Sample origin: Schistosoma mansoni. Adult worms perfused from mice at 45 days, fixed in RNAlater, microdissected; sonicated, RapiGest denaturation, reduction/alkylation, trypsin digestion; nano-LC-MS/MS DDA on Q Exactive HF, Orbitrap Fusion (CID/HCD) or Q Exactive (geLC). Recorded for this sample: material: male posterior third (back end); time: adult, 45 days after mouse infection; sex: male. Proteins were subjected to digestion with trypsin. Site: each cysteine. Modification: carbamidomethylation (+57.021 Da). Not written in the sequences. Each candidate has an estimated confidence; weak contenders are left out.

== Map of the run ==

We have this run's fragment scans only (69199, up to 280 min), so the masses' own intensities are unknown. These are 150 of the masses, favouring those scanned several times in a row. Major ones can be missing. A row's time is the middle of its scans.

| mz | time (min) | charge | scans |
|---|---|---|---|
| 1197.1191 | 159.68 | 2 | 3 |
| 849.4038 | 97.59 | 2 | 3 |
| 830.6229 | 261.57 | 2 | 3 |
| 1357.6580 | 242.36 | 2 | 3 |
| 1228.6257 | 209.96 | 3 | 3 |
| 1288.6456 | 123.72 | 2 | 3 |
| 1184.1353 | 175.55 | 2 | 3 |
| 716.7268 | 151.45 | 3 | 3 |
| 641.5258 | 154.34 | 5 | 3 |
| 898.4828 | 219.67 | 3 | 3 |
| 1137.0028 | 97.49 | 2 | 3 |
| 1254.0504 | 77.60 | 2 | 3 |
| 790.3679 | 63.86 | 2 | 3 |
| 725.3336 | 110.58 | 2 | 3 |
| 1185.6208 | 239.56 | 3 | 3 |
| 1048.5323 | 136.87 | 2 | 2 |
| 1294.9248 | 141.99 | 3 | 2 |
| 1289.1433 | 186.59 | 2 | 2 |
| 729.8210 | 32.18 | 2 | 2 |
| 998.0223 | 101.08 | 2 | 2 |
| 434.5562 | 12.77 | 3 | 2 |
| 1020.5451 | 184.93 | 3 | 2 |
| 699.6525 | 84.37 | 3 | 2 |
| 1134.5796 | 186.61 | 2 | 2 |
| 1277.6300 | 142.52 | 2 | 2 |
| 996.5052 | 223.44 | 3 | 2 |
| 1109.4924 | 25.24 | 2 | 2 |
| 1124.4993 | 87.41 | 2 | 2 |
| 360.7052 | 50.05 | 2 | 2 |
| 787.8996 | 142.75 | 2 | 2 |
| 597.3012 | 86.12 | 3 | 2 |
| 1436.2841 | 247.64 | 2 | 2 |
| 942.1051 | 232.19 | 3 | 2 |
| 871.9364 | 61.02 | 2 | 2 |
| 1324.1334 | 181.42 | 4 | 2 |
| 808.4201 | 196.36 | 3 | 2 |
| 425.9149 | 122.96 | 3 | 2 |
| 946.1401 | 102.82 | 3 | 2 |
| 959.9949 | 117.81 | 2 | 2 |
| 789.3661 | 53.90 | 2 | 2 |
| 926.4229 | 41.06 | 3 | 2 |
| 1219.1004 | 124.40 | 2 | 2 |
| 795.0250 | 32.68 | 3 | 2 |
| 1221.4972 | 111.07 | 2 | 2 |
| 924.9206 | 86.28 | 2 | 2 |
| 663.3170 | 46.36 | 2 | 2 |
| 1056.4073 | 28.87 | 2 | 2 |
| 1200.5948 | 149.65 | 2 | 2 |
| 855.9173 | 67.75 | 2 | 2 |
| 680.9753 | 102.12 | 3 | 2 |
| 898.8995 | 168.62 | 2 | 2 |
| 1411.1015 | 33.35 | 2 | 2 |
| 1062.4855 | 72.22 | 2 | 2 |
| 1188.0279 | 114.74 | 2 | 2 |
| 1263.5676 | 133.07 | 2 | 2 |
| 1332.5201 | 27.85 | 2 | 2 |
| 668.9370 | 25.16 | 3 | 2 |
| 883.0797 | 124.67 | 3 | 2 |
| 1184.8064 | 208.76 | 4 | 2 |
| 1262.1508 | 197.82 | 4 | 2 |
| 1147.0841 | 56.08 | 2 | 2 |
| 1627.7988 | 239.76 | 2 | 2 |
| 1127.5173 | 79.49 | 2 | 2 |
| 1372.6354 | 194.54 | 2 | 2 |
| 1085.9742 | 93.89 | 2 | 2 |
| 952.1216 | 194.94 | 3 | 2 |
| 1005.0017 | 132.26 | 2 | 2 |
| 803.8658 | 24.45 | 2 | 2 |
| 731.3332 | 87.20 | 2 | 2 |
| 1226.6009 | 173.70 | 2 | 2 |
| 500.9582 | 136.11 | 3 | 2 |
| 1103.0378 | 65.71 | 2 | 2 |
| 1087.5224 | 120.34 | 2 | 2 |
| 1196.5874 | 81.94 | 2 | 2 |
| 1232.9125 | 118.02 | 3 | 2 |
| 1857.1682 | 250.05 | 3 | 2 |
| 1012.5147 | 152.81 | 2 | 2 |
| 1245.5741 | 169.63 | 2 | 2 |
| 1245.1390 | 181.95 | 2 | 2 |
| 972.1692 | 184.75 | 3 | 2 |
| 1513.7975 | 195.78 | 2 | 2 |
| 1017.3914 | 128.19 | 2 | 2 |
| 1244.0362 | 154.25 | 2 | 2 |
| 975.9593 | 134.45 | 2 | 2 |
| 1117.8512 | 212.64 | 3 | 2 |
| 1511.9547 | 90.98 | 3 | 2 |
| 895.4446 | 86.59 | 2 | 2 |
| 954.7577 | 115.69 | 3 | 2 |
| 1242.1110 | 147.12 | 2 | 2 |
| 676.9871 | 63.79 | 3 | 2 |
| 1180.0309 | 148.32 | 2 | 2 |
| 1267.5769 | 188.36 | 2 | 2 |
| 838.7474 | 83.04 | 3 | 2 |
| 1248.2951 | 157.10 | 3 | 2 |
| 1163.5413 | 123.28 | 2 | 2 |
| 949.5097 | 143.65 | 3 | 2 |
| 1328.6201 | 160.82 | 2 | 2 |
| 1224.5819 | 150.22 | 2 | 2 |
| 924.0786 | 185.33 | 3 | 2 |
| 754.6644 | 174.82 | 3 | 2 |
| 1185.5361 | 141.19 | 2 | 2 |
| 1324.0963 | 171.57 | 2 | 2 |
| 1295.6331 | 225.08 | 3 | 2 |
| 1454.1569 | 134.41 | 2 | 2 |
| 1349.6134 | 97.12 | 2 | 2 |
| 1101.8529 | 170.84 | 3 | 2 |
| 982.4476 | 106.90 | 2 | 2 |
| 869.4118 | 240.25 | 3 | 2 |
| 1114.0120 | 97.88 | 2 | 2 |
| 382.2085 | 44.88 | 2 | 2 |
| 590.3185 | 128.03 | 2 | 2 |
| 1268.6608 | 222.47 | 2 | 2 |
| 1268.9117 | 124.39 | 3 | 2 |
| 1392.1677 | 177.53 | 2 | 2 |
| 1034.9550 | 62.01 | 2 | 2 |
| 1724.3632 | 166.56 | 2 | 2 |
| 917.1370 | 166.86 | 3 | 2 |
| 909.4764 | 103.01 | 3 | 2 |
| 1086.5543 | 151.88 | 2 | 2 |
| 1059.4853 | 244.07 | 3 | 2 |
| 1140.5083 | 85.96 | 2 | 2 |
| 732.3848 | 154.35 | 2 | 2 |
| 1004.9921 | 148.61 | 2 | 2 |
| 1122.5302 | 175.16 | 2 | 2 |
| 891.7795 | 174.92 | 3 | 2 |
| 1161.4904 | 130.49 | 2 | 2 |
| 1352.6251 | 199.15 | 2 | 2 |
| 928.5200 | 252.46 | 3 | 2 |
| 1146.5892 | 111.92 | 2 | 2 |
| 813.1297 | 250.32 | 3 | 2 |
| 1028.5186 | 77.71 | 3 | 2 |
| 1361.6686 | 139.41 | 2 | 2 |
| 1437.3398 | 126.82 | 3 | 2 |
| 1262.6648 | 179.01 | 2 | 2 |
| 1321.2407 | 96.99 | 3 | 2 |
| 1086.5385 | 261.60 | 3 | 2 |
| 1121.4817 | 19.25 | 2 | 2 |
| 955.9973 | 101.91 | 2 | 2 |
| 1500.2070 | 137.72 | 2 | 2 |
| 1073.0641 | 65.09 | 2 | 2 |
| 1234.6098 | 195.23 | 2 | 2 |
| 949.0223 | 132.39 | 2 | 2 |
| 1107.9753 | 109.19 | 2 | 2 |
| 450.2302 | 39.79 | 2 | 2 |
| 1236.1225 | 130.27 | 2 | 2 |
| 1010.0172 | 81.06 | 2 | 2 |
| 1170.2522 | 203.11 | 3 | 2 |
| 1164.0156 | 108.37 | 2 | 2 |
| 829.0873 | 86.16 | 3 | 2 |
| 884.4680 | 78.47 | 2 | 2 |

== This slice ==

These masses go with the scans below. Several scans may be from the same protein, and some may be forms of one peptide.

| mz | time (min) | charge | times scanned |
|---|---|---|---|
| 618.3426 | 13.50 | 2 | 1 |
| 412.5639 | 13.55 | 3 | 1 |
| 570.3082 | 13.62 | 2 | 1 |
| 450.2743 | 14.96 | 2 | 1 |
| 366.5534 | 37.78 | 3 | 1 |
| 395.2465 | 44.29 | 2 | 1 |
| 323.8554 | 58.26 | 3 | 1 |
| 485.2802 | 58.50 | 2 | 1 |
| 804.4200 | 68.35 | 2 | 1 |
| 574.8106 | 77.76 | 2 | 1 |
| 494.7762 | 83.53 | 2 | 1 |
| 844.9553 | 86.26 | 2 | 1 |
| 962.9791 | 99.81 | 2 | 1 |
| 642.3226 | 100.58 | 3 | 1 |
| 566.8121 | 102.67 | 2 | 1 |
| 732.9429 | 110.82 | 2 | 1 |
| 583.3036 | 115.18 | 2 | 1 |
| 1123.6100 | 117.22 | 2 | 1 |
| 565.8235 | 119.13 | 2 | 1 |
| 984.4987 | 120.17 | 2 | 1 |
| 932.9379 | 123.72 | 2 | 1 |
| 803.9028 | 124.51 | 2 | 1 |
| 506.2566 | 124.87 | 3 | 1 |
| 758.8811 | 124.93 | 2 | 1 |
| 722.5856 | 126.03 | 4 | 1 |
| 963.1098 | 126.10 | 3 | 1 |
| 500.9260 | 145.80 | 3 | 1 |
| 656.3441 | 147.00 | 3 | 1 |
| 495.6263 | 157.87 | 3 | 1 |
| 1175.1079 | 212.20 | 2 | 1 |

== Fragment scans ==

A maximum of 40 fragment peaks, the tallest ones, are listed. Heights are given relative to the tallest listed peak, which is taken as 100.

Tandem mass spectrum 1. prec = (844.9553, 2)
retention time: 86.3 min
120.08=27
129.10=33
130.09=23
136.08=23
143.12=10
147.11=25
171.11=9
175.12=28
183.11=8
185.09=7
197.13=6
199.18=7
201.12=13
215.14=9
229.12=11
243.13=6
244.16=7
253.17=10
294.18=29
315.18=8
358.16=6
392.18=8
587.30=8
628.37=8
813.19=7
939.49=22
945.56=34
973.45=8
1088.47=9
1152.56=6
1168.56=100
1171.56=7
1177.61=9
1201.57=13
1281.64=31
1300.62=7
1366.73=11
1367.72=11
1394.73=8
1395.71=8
Best candidate: no confident match

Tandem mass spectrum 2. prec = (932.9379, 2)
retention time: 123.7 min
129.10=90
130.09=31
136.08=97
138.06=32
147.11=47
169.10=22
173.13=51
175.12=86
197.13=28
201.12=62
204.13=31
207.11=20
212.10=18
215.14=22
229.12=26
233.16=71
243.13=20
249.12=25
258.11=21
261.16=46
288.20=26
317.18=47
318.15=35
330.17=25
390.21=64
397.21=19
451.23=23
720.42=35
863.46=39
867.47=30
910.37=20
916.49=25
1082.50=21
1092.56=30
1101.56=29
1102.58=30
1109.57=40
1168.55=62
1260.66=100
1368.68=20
Best candidate: IFSTFTSSDSSESVWGK
Estimated confidence: probable
Peaks accounted for: [(147.11, "y1"), (204.13, "y2"), (390.21, "y3"), (261.16, "b2"), (129.10, "y1-H2O"), (130.09, "y1-NH3"), (233.16, "a2")]

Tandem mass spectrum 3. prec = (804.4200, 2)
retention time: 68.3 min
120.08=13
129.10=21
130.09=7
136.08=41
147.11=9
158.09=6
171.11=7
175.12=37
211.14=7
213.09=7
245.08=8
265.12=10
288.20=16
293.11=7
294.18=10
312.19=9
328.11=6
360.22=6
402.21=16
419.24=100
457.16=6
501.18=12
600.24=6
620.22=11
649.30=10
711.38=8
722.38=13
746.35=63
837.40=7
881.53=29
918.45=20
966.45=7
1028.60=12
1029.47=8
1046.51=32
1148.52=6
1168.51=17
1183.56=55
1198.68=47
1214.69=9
Best candidate: LPTIHQNCINEIR
Estimated confidence: secure
Peaks accounted for: [(175.12, "y1"), (288.20, "y2"), (918.45, "y7"), (1046.51, "y8"), (1183.56, "y9"), (211.14, "b2"), (312.19, "b3"), (158.09, "y1-NH3"), (1029.47, "y8-NH3"), (294.18, "b3-H2O")]

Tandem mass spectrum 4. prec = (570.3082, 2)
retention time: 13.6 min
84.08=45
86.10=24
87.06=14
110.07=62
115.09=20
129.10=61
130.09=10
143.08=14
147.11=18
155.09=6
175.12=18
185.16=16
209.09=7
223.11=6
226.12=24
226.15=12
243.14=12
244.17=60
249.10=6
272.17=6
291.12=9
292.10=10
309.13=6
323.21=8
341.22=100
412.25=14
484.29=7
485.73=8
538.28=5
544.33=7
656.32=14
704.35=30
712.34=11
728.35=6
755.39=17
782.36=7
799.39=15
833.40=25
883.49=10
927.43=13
Best candidate: AANKVDEAPPK
Estimated confidence: secure
Peaks accounted for: [(147.11, "y1"), (244.17, "y2"), (341.22, "y3"), (412.25, "y4"), (656.32, "y6"), (755.39, "y7"), (883.49, "y8"), (143.08, "b2"), (484.29, "b5"), (728.35, "b7"), (799.39, "b8"), (129.10, "y1-H2O"), (130.09, "y1-NH3"), (226.15, "y2-H2O"), (323.21, "y3-H2O"), (782.36, "b8-NH3"), (115.09, "a2"), (243.14, "int(NK)"), (84.08, "imm(K-NH3)"), (87.06, "imm(N)")]

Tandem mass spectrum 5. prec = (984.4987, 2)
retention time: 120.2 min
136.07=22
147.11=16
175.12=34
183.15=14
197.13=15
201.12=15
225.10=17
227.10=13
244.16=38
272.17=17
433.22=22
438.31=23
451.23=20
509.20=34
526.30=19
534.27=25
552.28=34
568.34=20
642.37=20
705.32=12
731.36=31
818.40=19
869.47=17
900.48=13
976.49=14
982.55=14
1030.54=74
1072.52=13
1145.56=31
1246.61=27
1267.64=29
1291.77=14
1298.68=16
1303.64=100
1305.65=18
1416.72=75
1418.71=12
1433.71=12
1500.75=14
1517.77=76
Best candidate: [Acetyl]-AISHTLGTDSLVSHAFNR
Estimated confidence: probable
Peaks accounted for: [(175.12, "y1"), (731.36, "y6"), (1030.54, "y9"), (1145.56, "y10"), (1246.61, "y11"), (1303.64, "y12"), (1416.72, "y13"), (1517.77, "y14"), (451.23, "b4"), (552.28, "b5"), (1500.75, "y14-NH3"), (433.22, "b4-H2O"), (534.27, "b5-H2O"), (201.12, "int(IS)"), (225.10, "int(SH)")]

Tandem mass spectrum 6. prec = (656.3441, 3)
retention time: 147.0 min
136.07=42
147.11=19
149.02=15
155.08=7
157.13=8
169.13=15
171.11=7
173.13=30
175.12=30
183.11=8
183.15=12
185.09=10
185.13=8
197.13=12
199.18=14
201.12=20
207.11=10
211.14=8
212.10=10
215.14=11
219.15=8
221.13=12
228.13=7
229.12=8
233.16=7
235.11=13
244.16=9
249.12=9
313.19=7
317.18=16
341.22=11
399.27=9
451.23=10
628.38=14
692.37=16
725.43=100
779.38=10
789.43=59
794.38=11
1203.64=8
Best candidate: YAICSAIAATGVPSLVM[Oxidation]AR
Estimated confidence: probable
Peaks accounted for: [(175.12, "y1"), (692.37, "y6"), (789.43, "y7"), (235.11, "b2"), (779.38, "b7"), (628.38, "y6-CH4SO"), (725.43, "y7-CH4SO"), (207.11, "a2")]

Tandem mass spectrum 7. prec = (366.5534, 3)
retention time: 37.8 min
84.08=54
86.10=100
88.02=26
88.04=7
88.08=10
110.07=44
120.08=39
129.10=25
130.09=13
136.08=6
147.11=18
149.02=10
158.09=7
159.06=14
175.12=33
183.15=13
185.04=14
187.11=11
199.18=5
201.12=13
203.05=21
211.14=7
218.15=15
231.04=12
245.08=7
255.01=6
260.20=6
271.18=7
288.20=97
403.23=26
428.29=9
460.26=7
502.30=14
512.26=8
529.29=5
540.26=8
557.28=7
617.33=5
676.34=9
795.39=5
Best candidate: KSGFHLPIAK
Estimated confidence: probable
Peaks accounted for: [(147.11, "y1"), (218.15, "y2"), (428.29, "y4"), (557.28, "b5"), (129.10, "y1-H2O"), (130.09, "y1-NH3"), (201.12, "y2-NH3"), (540.26, "b5-NH3"), (529.29, "a5"), (84.08, "imm(K-NH3)"), (86.10, "imm(L/I)"), (110.07, "imm(H)"), (120.08, "imm(F)")]

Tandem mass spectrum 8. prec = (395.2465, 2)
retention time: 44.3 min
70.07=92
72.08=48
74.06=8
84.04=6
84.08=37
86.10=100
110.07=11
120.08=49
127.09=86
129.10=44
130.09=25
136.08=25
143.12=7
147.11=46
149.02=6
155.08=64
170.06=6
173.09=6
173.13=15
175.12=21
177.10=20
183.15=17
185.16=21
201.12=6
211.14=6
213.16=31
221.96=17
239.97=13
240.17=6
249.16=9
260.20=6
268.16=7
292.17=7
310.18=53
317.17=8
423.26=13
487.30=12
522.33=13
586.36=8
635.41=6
Best candidate: GPIVIYK
Estimated confidence: secure
Peaks accounted for: [(147.11, "y1"), (310.18, "y2"), (423.26, "y3"), (522.33, "y4"), (635.41, "y5"), (155.08, "b2"), (268.16, "b3"), (129.10, "y1-H2O"), (130.09, "y1-NH3"), (292.17, "y2-H2O"), (127.09, "a2"), (240.17, "a3"), (183.15, "int(PI-CO)"), (185.16, "int(IV-CO)"), (211.14, "int(PI)"), (213.16, "int(IV)"), (70.07, "imm(P)"), (72.08, "imm(V)"), (84.08, "imm(K-NH3)"), (86.10, "imm(L/I)"), (136.08, "imm(Y)")]

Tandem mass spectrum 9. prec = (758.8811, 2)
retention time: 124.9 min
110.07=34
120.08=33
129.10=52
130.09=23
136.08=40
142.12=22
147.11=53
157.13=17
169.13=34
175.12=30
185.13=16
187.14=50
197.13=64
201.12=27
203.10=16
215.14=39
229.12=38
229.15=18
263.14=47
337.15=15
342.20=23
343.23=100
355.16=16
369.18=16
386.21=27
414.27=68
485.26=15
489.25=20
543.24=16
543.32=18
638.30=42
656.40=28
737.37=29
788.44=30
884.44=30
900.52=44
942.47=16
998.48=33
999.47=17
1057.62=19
Best candidate: LDLLNFVHDQM[Oxidation]R
Estimated confidence: probable
Peaks accounted for: [(175.12, "y1"), (229.12, "b2"), (342.20, "b3"), (386.21, "y3-CH4SO"), (638.30, "y5-CH4SO"), (737.37, "y6-CH4SO"), (884.44, "y7-CH4SO"), (998.48, "y8-CH4SO"), (201.12, "a2"), (120.08, "imm(F)")]

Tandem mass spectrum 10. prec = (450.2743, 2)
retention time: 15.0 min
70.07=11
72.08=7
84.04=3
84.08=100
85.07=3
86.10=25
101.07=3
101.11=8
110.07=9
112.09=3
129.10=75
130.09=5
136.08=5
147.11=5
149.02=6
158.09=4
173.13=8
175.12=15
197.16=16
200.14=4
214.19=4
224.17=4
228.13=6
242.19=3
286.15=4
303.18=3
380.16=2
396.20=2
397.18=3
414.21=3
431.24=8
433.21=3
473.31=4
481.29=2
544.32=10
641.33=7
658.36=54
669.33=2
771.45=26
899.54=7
Best candidate: KINIQQR
Estimated confidence: secure
Peaks accounted for: [(175.12, "y1"), (303.18, "y2"), (431.24, "y3"), (544.32, "y4"), (658.36, "y5"), (771.45, "y6"), (242.19, "b2"), (158.09, "y1-NH3"), (286.15, "y2-NH3"), (414.21, "y3-NH3"), (641.33, "y5-NH3"), (224.17, "b2-H2O"), (101.11, "a1"), (214.19, "a2"), (899.54, "parent"), (84.04, "imm(Q-NH3)"), (84.08, "imm(K-NH3)"), (86.10, "imm(L/I)"), (101.07, "imm(Q)"), (112.09, "imm(R-NH3)")]

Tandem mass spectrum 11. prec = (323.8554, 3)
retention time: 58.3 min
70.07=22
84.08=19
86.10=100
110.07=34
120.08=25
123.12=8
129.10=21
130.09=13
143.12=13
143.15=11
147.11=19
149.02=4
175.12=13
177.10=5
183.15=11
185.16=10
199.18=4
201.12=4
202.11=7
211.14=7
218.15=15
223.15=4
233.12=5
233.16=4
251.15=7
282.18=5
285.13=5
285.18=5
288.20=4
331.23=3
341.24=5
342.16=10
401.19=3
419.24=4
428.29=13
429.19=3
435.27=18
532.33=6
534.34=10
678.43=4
Against scan 7, this peptide measures about 128.09 Da lighter. Shared peaks include scan 7's y1, y2 and y4. Moved by the same mass: scan 7's b5 to 429.19 (b4 here).
Best candidate: SGFHLPIAK
Estimated confidence: secure
Peaks accounted for: [(147.11, "y1"), (218.15, "y2"), (331.23, "y3"), (428.29, "y4"), (678.43, "y6"), (429.19, "b4"), (129.10, "y1-H2O"), (130.09, "y1-NH3"), (201.12, "y2-NH3"), (401.19, "a4"), (183.15, "int(LP-CO)"), (211.14, "int(LP)"), (223.15, "int(HL-CO)"), (251.15, "int(HL)"), (282.18, "int(PIA)"), (285.13, "int(FH)"), (342.16, "int(GFH)"), (70.07, "imm(P)"), (84.08, "imm(K-NH3)"), (86.10, "imm(L/I)"), (110.07, "imm(H)"), (120.08, "imm(F)")]

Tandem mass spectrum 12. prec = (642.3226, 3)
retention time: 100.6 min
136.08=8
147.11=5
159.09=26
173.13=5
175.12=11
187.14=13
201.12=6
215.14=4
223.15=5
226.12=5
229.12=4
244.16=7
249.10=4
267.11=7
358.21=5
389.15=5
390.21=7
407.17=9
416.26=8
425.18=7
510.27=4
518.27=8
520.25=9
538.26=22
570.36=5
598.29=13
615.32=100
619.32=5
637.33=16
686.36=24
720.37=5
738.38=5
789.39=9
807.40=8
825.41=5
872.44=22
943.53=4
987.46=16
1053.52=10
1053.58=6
Best candidate: EHSALVTSIDWAPQTNR
Estimated confidence: secure
Peaks accounted for: [(175.12, "y1"), (390.21, "y3"), (518.27, "y4"), (615.32, "y5"), (686.36, "y6"), (872.44, "y7"), (987.46, "y8"), (267.11, "b2"), (425.18, "b4"), (538.26, "b5"), (637.33, "b6"), (738.38, "b7"), (825.41, "b8"), (1053.52, "b10"), (598.29, "y5-NH3"), (249.10, "b2-H2O"), (407.17, "b4-H2O"), (520.25, "b5-H2O"), (619.32, "b6-H2O"), (720.37, "b7-H2O"), (807.40, "b8-H2O"), (510.27, "a5"), (173.13, "int(VT-CO)"), (201.12, "int(VT)"), (226.12, "int(PQ)"), (229.12, "int(ID)"), (159.09, "imm(W)")]

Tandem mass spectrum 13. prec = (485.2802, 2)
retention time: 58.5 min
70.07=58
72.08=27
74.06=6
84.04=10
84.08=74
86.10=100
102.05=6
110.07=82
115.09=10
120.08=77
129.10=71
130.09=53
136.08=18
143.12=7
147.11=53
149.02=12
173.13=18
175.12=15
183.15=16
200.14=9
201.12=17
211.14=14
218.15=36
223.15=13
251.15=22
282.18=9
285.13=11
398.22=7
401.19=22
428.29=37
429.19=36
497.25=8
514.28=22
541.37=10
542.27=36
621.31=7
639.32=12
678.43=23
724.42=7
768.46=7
Same neutral mass as scan 11, in a different charge state and at about the same time. Shared peaks include that scan's b4, y1, y2, y4 and y6.
Best candidate: SGFHLPIAK
Estimated confidence: secure
Peaks accounted for: [(147.11, "y1"), (218.15, "y2"), (428.29, "y4"), (541.37, "y5"), (678.43, "y6"), (429.19, "b4"), (542.27, "b5"), (639.32, "b6"), (129.10, "y1-H2O"), (130.09, "y1-NH3"), (200.14, "y2-H2O"), (201.12, "y2-NH3"), (621.31, "b6-H2O"), (401.19, "a4"), (514.28, "a5"), (183.15, "int(LP-CO)"), (211.14, "int(LP)"), (223.15, "int(HL-CO)"), (251.15, "int(HL)"), (282.18, "int(PIA)"), (285.13, "int(FH)"), (398.22, "int(FHL)"), (70.07, "imm(P)"), (84.08, "imm(K-NH3)"), (86.10, "imm(L/I)"), (110.07, "imm(H)"), (120.08, "imm(F)")]

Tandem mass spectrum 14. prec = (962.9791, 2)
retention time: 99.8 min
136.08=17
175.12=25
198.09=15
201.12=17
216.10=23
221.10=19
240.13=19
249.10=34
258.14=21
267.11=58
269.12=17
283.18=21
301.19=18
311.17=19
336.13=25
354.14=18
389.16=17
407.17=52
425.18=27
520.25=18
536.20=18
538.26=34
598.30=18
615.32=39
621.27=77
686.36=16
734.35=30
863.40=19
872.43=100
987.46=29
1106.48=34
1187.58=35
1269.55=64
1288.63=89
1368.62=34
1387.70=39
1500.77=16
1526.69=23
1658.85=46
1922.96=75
The same neutral mass as scan 12, in a different charge state. Recurring here: scan 12's b2, b4, b5, y1, y5, y6, y7 and y8.
Best candidate: EHSALVTSIDWAPQTNR
Estimated confidence: secure
Peaks accounted for: [(175.12, "y1"), (615.32, "y5"), (686.36, "y6"), (872.43, "y7"), (987.46, "y8"), (1187.58, "y10"), (1288.63, "y11"), (1387.70, "y12"), (1500.77, "y13"), (1658.85, "y15"), (267.11, "b2"), (354.14, "b3"), (425.18, "b4"), (538.26, "b5"), (598.30, "y5-NH3"), (249.10, "b2-H2O"), (336.13, "b3-H2O"), (407.17, "b4-H2O"), (520.25, "b5-H2O"), (201.12, "int(VT)")]
Further peaks fit a co-eluting peptide: AGSIASAVYNEEISEEEK [z=2] - b3 216.10, y5 621.27, y6 734.35, y7 863.40, y9 1106.48, y10 1269.55, y11 1368.62, y13 1526.69

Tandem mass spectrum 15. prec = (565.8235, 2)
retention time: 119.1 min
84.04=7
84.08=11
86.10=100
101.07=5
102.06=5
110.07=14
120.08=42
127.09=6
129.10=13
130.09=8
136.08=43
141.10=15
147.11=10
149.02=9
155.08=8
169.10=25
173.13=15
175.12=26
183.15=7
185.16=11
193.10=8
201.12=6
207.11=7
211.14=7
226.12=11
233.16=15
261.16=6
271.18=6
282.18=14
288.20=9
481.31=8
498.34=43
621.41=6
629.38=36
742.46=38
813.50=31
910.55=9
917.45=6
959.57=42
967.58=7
Best candidate: YGPALMPILR
Estimated confidence: secure
Peaks accounted for: [(175.12, "y1"), (288.20, "y2"), (498.34, "y4"), (629.38, "y5"), (742.46, "y6"), (813.50, "y7"), (910.55, "y8"), (967.58, "y9"), (271.18, "y2-NH3"), (481.31, "y4-NH3"), (193.10, "a2"), (127.09, "int(GP-CO)"), (141.10, "int(PA-CO)"), (155.08, "int(GP)"), (169.10, "int(PA)"), (183.15, "int(PI-CO)"), (211.14, "int(PI)"), (226.12, "int(GPA)"), (282.18, "int(PAL)"), (86.10, "imm(L/I)"), (136.08, "imm(Y)")]

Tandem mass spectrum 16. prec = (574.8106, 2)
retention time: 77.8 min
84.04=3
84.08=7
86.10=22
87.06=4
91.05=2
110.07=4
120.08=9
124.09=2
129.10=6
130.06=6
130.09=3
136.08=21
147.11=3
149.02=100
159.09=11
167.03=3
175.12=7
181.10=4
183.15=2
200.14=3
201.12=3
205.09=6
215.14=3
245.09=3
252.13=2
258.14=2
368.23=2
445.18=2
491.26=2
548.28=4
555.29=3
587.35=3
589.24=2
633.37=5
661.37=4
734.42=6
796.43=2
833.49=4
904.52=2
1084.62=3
Best candidate: M[Oxidation]PAVFTTPLR
Estimated confidence: secure
Peaks accounted for: [(175.12, "y1"), (587.35, "y5"), (734.42, "y6"), (833.49, "y7"), (904.52, "y8"), (245.09, "b2"), (368.23, "y3-NH3"), (181.10, "b2-CH4SO"), (252.13, "b3-CH4SO"), (86.10, "imm(L/I)"), (120.08, "imm(F)")]

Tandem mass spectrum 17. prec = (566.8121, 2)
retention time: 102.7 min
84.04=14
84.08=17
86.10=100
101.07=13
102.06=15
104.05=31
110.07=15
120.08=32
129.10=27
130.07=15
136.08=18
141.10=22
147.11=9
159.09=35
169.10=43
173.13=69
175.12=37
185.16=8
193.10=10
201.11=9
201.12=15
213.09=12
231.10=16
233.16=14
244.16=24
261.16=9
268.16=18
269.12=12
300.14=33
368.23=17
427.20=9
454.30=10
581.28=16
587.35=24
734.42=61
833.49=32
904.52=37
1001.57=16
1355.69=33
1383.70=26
Compared with scan 16, the neutral mass is about 16.00 Da lighter. The peaks in common include scan 16's y1, y5, y6, y7 and y8.
Best candidate: MPAVFTTPLR
Estimated confidence: secure
Peaks accounted for: [(175.12, "y1"), (587.35, "y5"), (734.42, "y6"), (833.49, "y7"), (904.52, "y8"), (1001.57, "y9"), (300.14, "b3"), (368.23, "y3-NH3"), (201.11, "a2"), (141.10, "int(PA-CO)"), (169.10, "int(PA)"), (268.16, "int(PAV)"), (86.10, "imm(L/I)"), (104.05, "imm(M)"), (120.08, "imm(F)")]

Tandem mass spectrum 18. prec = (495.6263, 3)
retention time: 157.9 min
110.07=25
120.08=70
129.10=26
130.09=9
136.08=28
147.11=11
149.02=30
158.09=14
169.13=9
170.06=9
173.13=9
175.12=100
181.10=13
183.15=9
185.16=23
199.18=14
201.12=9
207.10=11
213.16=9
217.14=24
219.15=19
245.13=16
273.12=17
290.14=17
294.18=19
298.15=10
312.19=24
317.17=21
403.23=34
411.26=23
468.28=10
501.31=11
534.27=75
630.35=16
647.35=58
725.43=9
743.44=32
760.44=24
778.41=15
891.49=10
Best candidate: WKPTLVLLMIDR
Estimated confidence: secure
Peaks accounted for: [(175.12, "y1"), (290.14, "y2"), (403.23, "y3"), (534.27, "y4"), (647.35, "y5"), (760.44, "y6"), (158.09, "b2++"), (725.43, "b6"), (273.12, "y2-NH3"), (298.15, "b2-NH3"), (185.16, "int(LV-CO)"), (213.16, "int(LV)"), (217.14, "int(LM-CO)"), (245.13, "int(LM)"), (294.18, "int(PTL-H2O)"), (312.19, "int(PTL)"), (411.26, "int(PTLV)")]

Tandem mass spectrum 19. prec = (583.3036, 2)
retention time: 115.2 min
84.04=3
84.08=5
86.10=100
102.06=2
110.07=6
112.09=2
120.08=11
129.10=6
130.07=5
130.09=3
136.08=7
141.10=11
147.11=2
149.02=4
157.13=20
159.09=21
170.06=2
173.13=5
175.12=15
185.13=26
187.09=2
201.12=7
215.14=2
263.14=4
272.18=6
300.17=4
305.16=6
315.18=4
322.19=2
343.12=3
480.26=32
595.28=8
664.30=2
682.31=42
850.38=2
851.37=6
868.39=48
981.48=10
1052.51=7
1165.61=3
Best candidate: LAIWSDSAFR
Estimated confidence: secure
Peaks accounted for: [(175.12, "y1"), (322.19, "y2"), (480.26, "y4"), (595.28, "y5"), (682.31, "y6"), (868.39, "y7"), (981.48, "y8"), (1052.51, "y9"), (185.13, "b2"), (305.16, "y2-NH3"), (664.30, "y6-H2O"), (850.38, "y7-H2O"), (851.37, "y7-NH3"), (157.13, "a2"), (272.18, "int(IW-CO)"), (300.17, "int(IW)"), (86.10, "imm(L/I)"), (112.09, "imm(R-NH3)"), (120.08, "imm(F)"), (159.09, "imm(W)")]

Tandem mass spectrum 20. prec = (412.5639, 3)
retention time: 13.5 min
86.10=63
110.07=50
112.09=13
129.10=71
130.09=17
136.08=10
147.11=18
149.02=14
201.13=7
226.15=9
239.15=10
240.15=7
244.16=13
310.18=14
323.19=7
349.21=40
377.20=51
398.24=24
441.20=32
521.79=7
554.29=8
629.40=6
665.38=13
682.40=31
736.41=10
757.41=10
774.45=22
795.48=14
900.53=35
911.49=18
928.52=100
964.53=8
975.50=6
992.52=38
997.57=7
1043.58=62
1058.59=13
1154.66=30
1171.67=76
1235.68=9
Best candidate: RM[Oxidation]HLQRPGPK
Estimated confidence: secure
Peaks accounted for: [(147.11, "y1"), (244.16, "y2"), (398.24, "y4"), (682.40, "y6"), (795.48, "y7"), (441.20, "b3"), (554.29, "b4"), (992.52, "b8"), (129.10, "y1-H2O"), (130.09, "y1-NH3"), (226.15, "y2-H2O"), (665.38, "y6-NH3"), (240.15, "b2-CH4SO"), (377.20, "b3-CH4SO"), (774.45, "b6-CH4SO"), (928.52, "b8-CH4SO"), (975.50, "b8-NH3"), (964.53, "a8"), (1235.68, "parent"), (86.10, "imm(L/I)"), (110.07, "imm(H)"), (112.09, "imm(R-NH3)")]

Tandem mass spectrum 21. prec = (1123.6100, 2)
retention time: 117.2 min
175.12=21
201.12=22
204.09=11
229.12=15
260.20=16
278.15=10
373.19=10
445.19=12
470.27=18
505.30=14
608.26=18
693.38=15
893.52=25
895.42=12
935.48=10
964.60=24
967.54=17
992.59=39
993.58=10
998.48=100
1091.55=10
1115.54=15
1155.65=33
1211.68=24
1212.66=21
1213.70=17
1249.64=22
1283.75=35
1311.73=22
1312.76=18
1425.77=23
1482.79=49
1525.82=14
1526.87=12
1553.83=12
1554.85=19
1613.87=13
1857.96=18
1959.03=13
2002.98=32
Best candidate: [Acetyl]-AVTRPIVNVYGVNGASTGSTIK
Estimated confidence: secure
Peaks accounted for: [(260.20, "y2"), (505.30, "y5"), (693.38, "y7"), (935.48, "y10"), (1091.55, "y12"), (470.27, "b4"), (893.52, "b8"), (992.59, "b9"), (1155.65, "b10"), (1212.66, "b11"), (1311.73, "b12"), (1425.77, "b13"), (1482.79, "b14"), (1553.83, "b15"), (964.60, "a9"), (1283.75, "a12"), (1554.85, "b15 isotope")]

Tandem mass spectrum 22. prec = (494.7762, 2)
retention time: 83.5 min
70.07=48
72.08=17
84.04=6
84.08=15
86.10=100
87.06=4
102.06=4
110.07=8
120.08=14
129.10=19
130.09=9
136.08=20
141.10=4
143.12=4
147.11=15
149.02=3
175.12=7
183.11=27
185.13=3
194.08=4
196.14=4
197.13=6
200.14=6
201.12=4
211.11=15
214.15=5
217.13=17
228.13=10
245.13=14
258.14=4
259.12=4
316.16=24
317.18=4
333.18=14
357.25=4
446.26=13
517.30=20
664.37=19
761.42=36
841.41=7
Best candidate: LNPFALGEK
Estimated confidence: secure
Peaks accounted for: [(147.11, "y1"), (333.18, "y3"), (446.26, "y4"), (517.30, "y5"), (664.37, "y6"), (761.42, "y7"), (228.13, "b2"), (129.10, "y1-H2O"), (130.09, "y1-NH3"), (258.14, "y2-H2O"), (211.11, "b2-NH3"), (200.14, "a2"), (185.13, "int(AL)"), (217.13, "int(PF-CO)"), (245.13, "int(PF)"), (316.16, "int(PFA)"), (70.07, "imm(P)"), (84.04, "imm(E-H2O)"), (84.08, "imm(K-NH3)"), (86.10, "imm(L/I)"), (87.06, "imm(N)"), (102.06, "imm(E)"), (120.08, "imm(F)")]

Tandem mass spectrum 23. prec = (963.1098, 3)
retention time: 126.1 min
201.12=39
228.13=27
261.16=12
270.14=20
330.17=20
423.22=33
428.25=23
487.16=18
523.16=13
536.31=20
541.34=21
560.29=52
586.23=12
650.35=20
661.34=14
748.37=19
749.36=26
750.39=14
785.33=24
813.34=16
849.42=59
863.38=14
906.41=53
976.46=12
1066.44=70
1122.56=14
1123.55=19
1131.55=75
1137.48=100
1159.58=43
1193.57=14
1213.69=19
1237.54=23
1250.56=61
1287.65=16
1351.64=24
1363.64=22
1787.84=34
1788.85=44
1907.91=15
Best candidate: STVTCIDWHPNNVLLACGSSDFHTR
Estimated confidence: probable
Peaks accounted for: [(560.29, "y4"), (906.41, "y8"), (1066.44, "y9"), (1137.48, "y10"), (1250.56, "y11"), (1363.64, "y12"), (1787.84, "y16"), (270.14, "b3-H2O"), (1788.85, "y16 isotope")]

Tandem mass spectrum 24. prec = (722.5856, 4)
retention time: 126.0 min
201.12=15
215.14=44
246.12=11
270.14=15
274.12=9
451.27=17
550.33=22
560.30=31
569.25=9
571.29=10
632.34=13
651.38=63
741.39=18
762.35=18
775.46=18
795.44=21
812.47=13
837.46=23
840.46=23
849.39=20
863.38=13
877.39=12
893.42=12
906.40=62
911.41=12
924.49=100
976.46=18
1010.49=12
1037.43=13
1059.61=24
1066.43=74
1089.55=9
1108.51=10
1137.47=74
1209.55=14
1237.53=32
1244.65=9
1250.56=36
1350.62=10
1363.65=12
The same neutral mass as scan 23, at another charge and at about the same time. The peaks in common include scan 23's y4, y8, y9, y10, y11 and y12.
Best candidate: STVTCIDWHPNNVLLACGSSDFHTR
Estimated confidence: probable
Peaks accounted for: [(560.30, "y4"), (762.35, "y6"), (849.39, "y7"), (906.40, "y8"), (1066.43, "y9"), (1137.47, "y10"), (569.25, "y10++"), (1250.56, "y11"), (1363.65, "y12"), (270.14, "b3-H2O"), (651.38, "int(PNNVLL)")]

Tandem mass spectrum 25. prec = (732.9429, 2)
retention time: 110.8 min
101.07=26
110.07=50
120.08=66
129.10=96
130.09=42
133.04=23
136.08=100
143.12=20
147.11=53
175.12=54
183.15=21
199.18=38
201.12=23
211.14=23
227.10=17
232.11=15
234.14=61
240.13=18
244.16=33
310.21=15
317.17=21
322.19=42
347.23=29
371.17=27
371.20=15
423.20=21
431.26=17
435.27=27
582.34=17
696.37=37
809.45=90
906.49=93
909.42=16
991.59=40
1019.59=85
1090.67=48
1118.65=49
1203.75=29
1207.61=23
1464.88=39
Best candidate: VDRVPELPLVLSK
Estimated confidence: secure
Peaks accounted for: [(147.11, "y1"), (234.14, "y2"), (347.23, "y3"), (371.20, "b3"), (696.37, "b6"), (809.45, "b7"), (1019.59, "b9"), (1118.65, "b10"), (129.10, "y1-H2O"), (130.09, "y1-NH3"), (991.59, "a9"), (1464.88, "parent"), (310.21, "int(PLV)")]

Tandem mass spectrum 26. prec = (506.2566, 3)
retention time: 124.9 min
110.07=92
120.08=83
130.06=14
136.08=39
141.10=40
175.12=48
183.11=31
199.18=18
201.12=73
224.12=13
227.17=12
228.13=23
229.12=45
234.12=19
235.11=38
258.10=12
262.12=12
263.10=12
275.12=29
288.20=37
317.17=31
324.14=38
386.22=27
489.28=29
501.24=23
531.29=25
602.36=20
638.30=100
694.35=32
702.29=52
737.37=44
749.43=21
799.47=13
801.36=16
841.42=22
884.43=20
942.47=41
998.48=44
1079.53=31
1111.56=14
Best candidate: LDLLNFVHDQM[Oxidation]R
Estimated confidence: favoured
Peaks accounted for: [(175.12, "y1"), (702.29, "y5"), (801.36, "y6"), (229.12, "b2"), (386.22, "y3-CH4SO"), (501.24, "y4-CH4SO"), (638.30, "y5-CH4SO"), (737.37, "y6-CH4SO"), (884.43, "y7-CH4SO"), (998.48, "y8-CH4SO"), (201.12, "a2"), (110.07, "imm(H)"), (120.08, "imm(F)")]

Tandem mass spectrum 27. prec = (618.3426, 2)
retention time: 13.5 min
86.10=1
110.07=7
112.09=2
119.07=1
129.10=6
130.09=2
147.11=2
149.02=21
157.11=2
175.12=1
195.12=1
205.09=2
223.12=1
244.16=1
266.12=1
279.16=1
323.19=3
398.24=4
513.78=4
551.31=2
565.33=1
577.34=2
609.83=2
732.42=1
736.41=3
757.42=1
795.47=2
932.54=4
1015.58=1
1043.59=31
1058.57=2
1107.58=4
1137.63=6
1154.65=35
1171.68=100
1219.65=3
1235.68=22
The same neutral mass as scan 20, in a different charge state and at about the same time. Shared peaks include scan 20's y1, y2, y4 and y7.
Best candidate: RM[Oxidation]HLQRPGPK
Estimated confidence: probable
Peaks accounted for: [(147.11, "y1"), (244.16, "y2"), (398.24, "y4"), (795.47, "y7"), (932.54, "y8"), (129.10, "y1-H2O"), (130.09, "y1-NH3"), (1015.58, "y9-CH4SO"), (609.83, "parent-NH3++"), (1235.68, "parent"), (86.10, "imm(L/I)"), (110.07, "imm(H)"), (112.09, "imm(R-NH3)")]

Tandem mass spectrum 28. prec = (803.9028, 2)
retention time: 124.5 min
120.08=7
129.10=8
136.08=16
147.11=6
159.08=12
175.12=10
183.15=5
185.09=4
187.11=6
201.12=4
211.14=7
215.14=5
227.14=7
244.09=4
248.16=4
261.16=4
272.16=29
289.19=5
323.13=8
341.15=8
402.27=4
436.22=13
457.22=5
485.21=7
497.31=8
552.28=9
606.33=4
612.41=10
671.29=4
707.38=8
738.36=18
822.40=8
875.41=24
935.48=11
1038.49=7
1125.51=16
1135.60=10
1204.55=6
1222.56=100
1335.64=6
Best candidate: TGLLPSYHWTFER
Estimated confidence: secure
Peaks accounted for: [(175.12, "y1"), (552.28, "y4"), (738.36, "y5"), (875.41, "y6"), (1038.49, "y7"), (1125.51, "y8"), (1222.56, "y9"), (1335.64, "y10"), (159.08, "b2"), (272.16, "b3"), (1204.55, "y9-H2O"), (183.15, "int(LP-CO)"), (185.09, "int(PS)"), (211.14, "int(LP)"), (485.21, "int(PSYH)"), (671.29, "int(PSYHW)"), (120.08, "imm(F)"), (136.08, "imm(Y)")]

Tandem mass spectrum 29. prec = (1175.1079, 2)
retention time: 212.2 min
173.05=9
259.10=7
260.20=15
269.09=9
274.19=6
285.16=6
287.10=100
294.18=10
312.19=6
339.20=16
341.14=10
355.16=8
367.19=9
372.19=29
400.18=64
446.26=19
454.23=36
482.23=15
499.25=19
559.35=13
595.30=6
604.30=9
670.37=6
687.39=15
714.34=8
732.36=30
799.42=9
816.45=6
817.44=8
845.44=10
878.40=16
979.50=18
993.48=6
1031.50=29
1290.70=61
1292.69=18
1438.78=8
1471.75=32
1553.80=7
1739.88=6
Best candidate: DGNLVLWNFPTLYEQIADLK
Estimated confidence: secure
Peaks accounted for: [(260.20, "y2"), (446.26, "y4"), (559.35, "y5"), (687.39, "y6"), (816.45, "y7"), (979.50, "y8"), (1290.70, "y11"), (173.05, "b2"), (287.10, "b3"), (400.18, "b4"), (499.25, "b5"), (670.37, "y6-NH3"), (799.42, "y7-NH3"), (269.09, "b3-H2O"), (482.23, "b5-NH3"), (595.30, "b6-NH3"), (259.10, "a3"), (372.19, "a4"), (285.16, "int(GNL)"), (294.18, "int(PTL-H2O)"), (312.19, "int(PTL)"), (604.30, "int(PTLYE)"), (732.36, "int(PTLYEQ)")]

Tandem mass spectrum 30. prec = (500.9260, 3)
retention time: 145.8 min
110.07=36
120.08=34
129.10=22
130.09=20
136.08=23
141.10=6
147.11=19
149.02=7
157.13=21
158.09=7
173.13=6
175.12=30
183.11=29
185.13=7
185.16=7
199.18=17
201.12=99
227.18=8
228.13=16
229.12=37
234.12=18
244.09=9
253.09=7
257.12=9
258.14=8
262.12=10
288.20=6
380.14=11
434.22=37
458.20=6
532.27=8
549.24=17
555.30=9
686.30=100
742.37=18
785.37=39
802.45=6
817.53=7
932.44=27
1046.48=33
Best candidate: LDLLNFVHDQMR
Estimated confidence: secure
Peaks accounted for: [(175.12, "y1"), (434.22, "y3"), (549.24, "y4"), (686.30, "y5"), (785.37, "y6"), (932.44, "y7"), (1046.48, "y8"), (229.12, "b2"), (158.09, "y1-NH3"), (201.12, "a2"), (199.18, "int(LL-CO)"), (227.18, "int(LL)"), (228.13, "int(LN)"), (234.12, "int(NF-CO)"), (244.09, "int(DQ)"), (253.09, "int(HD)"), (262.12, "int(NF)"), (110.07, "imm(H)"), (120.08, "imm(F)")]

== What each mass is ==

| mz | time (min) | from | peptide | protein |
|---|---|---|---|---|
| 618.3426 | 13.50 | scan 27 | RM[Oxidation]HLQRPGPK | Putative 60s ribosomal protein L4 (G4VJ35) |
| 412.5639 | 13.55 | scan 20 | RM[Oxidation]HLQRPGPK | Putative 60s ribosomal protein L4 (G4VJ35) |
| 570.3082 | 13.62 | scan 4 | AANKVDEAPPK | Putative 60s ribosomal protein L4 (G4VJ35) |
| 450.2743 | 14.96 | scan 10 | KINIQQR | Putative 60s ribosomal protein L4 (G4VJ35) |
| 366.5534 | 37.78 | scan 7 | KSGFHLPIAK | Putative 60s ribosomal protein L4 (G4VJ35) |
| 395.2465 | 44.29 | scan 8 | GPIVIYK | Putative 60s ribosomal protein L4 (G4VJ35) |
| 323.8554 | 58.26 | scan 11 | SGFHLPIAK | Putative 60s ribosomal protein L4 (G4VJ35) |
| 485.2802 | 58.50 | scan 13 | SGFHLPIAK | Putative 60s ribosomal protein L4 (G4VJ35) |
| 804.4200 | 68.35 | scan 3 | LPTIHQNCINEIR | Actin-related protein 2/3 complex subunit (A0A5K4F1Q8) |
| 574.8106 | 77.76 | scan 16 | M[Oxidation]PAVFTTPLR | Putative 60s ribosomal protein L4 (G4VJ35) |
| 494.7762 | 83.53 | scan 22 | LNPFALGEK | Putative 60s ribosomal protein L4 (G4VJ35) |
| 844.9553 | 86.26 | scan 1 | unlabelled | - |
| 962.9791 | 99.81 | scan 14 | EHSALVTSIDWAPQTNR | Actin-related protein 2/3 complex subunit (A0A5K4F1Q8) |
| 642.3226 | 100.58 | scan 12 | EHSALVTSIDWAPQTNR | Actin-related protein 2/3 complex subunit (A0A5K4F1Q8) |
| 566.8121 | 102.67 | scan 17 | MPAVFTTPLR | Putative 60s ribosomal protein L4 (G4VJ35) |
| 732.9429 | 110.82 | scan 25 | VDRVPELPLVLSK | Putative 60s ribosomal protein L4 (G4VJ35) |
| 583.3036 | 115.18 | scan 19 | LAIWSDSAFR | Putative 60s ribosomal protein L4 (G4VJ35) |
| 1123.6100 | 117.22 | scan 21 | [Acetyl]-AVTRPIVNVYGVNGASTGSTIK | Putative 60s ribosomal protein L4 (G4VJ35) |
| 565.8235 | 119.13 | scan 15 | YGPALMPILR | Succinate dehydrogenase [ubiquinone] cytochrome b small subunit (G4V6D5) |
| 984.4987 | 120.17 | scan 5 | [Acetyl]-AISHTLGTDSLVSHAFNR | Actin-related protein 2/3 complex subunit (A0A5K4F1Q8) |
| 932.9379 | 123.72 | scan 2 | IFSTFTSSDSSESVWGK | Actin-related protein 2/3 complex subunit (A0A5K4F1Q8) |
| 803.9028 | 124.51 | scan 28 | TGLLPSYHWTFER | Succinate dehydrogenase [ubiquinone] cytochrome b small subunit (G4V6D5) |
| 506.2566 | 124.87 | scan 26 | LDLLNFVHDQM[Oxidation]R (uncertain) | Putative 60s ribosomal protein L4 (G4VJ35), if the peptide is right |
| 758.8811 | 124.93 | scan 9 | LDLLNFVHDQM[Oxidation]R | Putative 60s ribosomal protein L4 (G4VJ35) |
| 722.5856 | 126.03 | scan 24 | STVTCIDWHPNNVLLACGSSDFHTR | Actin-related protein 2/3 complex subunit (A0A5K4F1Q8) |
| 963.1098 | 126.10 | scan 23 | STVTCIDWHPNNVLLACGSSDFHTR | Actin-related protein 2/3 complex subunit (A0A5K4F1Q8) |
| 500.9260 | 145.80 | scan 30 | LDLLNFVHDQMR | Putative 60s ribosomal protein L4 (G4VJ35) |
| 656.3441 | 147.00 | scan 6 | YAICSAIAATGVPSLVM[Oxidation]AR | Putative 60s ribosomal protein L4 (G4VJ35) |
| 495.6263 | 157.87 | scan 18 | WKPTLVLLMIDR | Actin-related protein 2/3 complex subunit (A0A5K4F1Q8) |
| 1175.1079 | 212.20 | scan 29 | DGNLVLWNFPTLYEQIADLK | Actin-related protein 2/3 complex subunit (A0A5K4F1Q8) |

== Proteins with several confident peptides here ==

- Scans 2, 3, 5, 12, 14, 18, 23, 24 and 29: 7 peptides of Actin-related protein 2/3 complex subunit (A0A5K4F1Q8). These scans cover residues 2-19, 54-70, 91-102, 148-189, 322-334 and 352-371 of its 373 residues.
- Scans 4, 6, 7, 8, 9, 10, 11, 13, 16, 17, 19, 20, 21, 22, 25, 27 and 30: 13 peptides of Putative 60s ribosomal protein L4 (G4VJ35). These scans cover residues 2-45, 114-120, 122-140, 144-156, 206-212, 249-258, 274-283, 306-315, 330-338 and 357-367 of its 375 residues. Scan 26 may belong here too.
- Scans 15 and 28: 2 peptides of Succinate dehydrogenase [ubiquinone] cytochrome b small subunit (G4V6D5). These scans cover residues 47-59 and 109-118 of its 152 residues.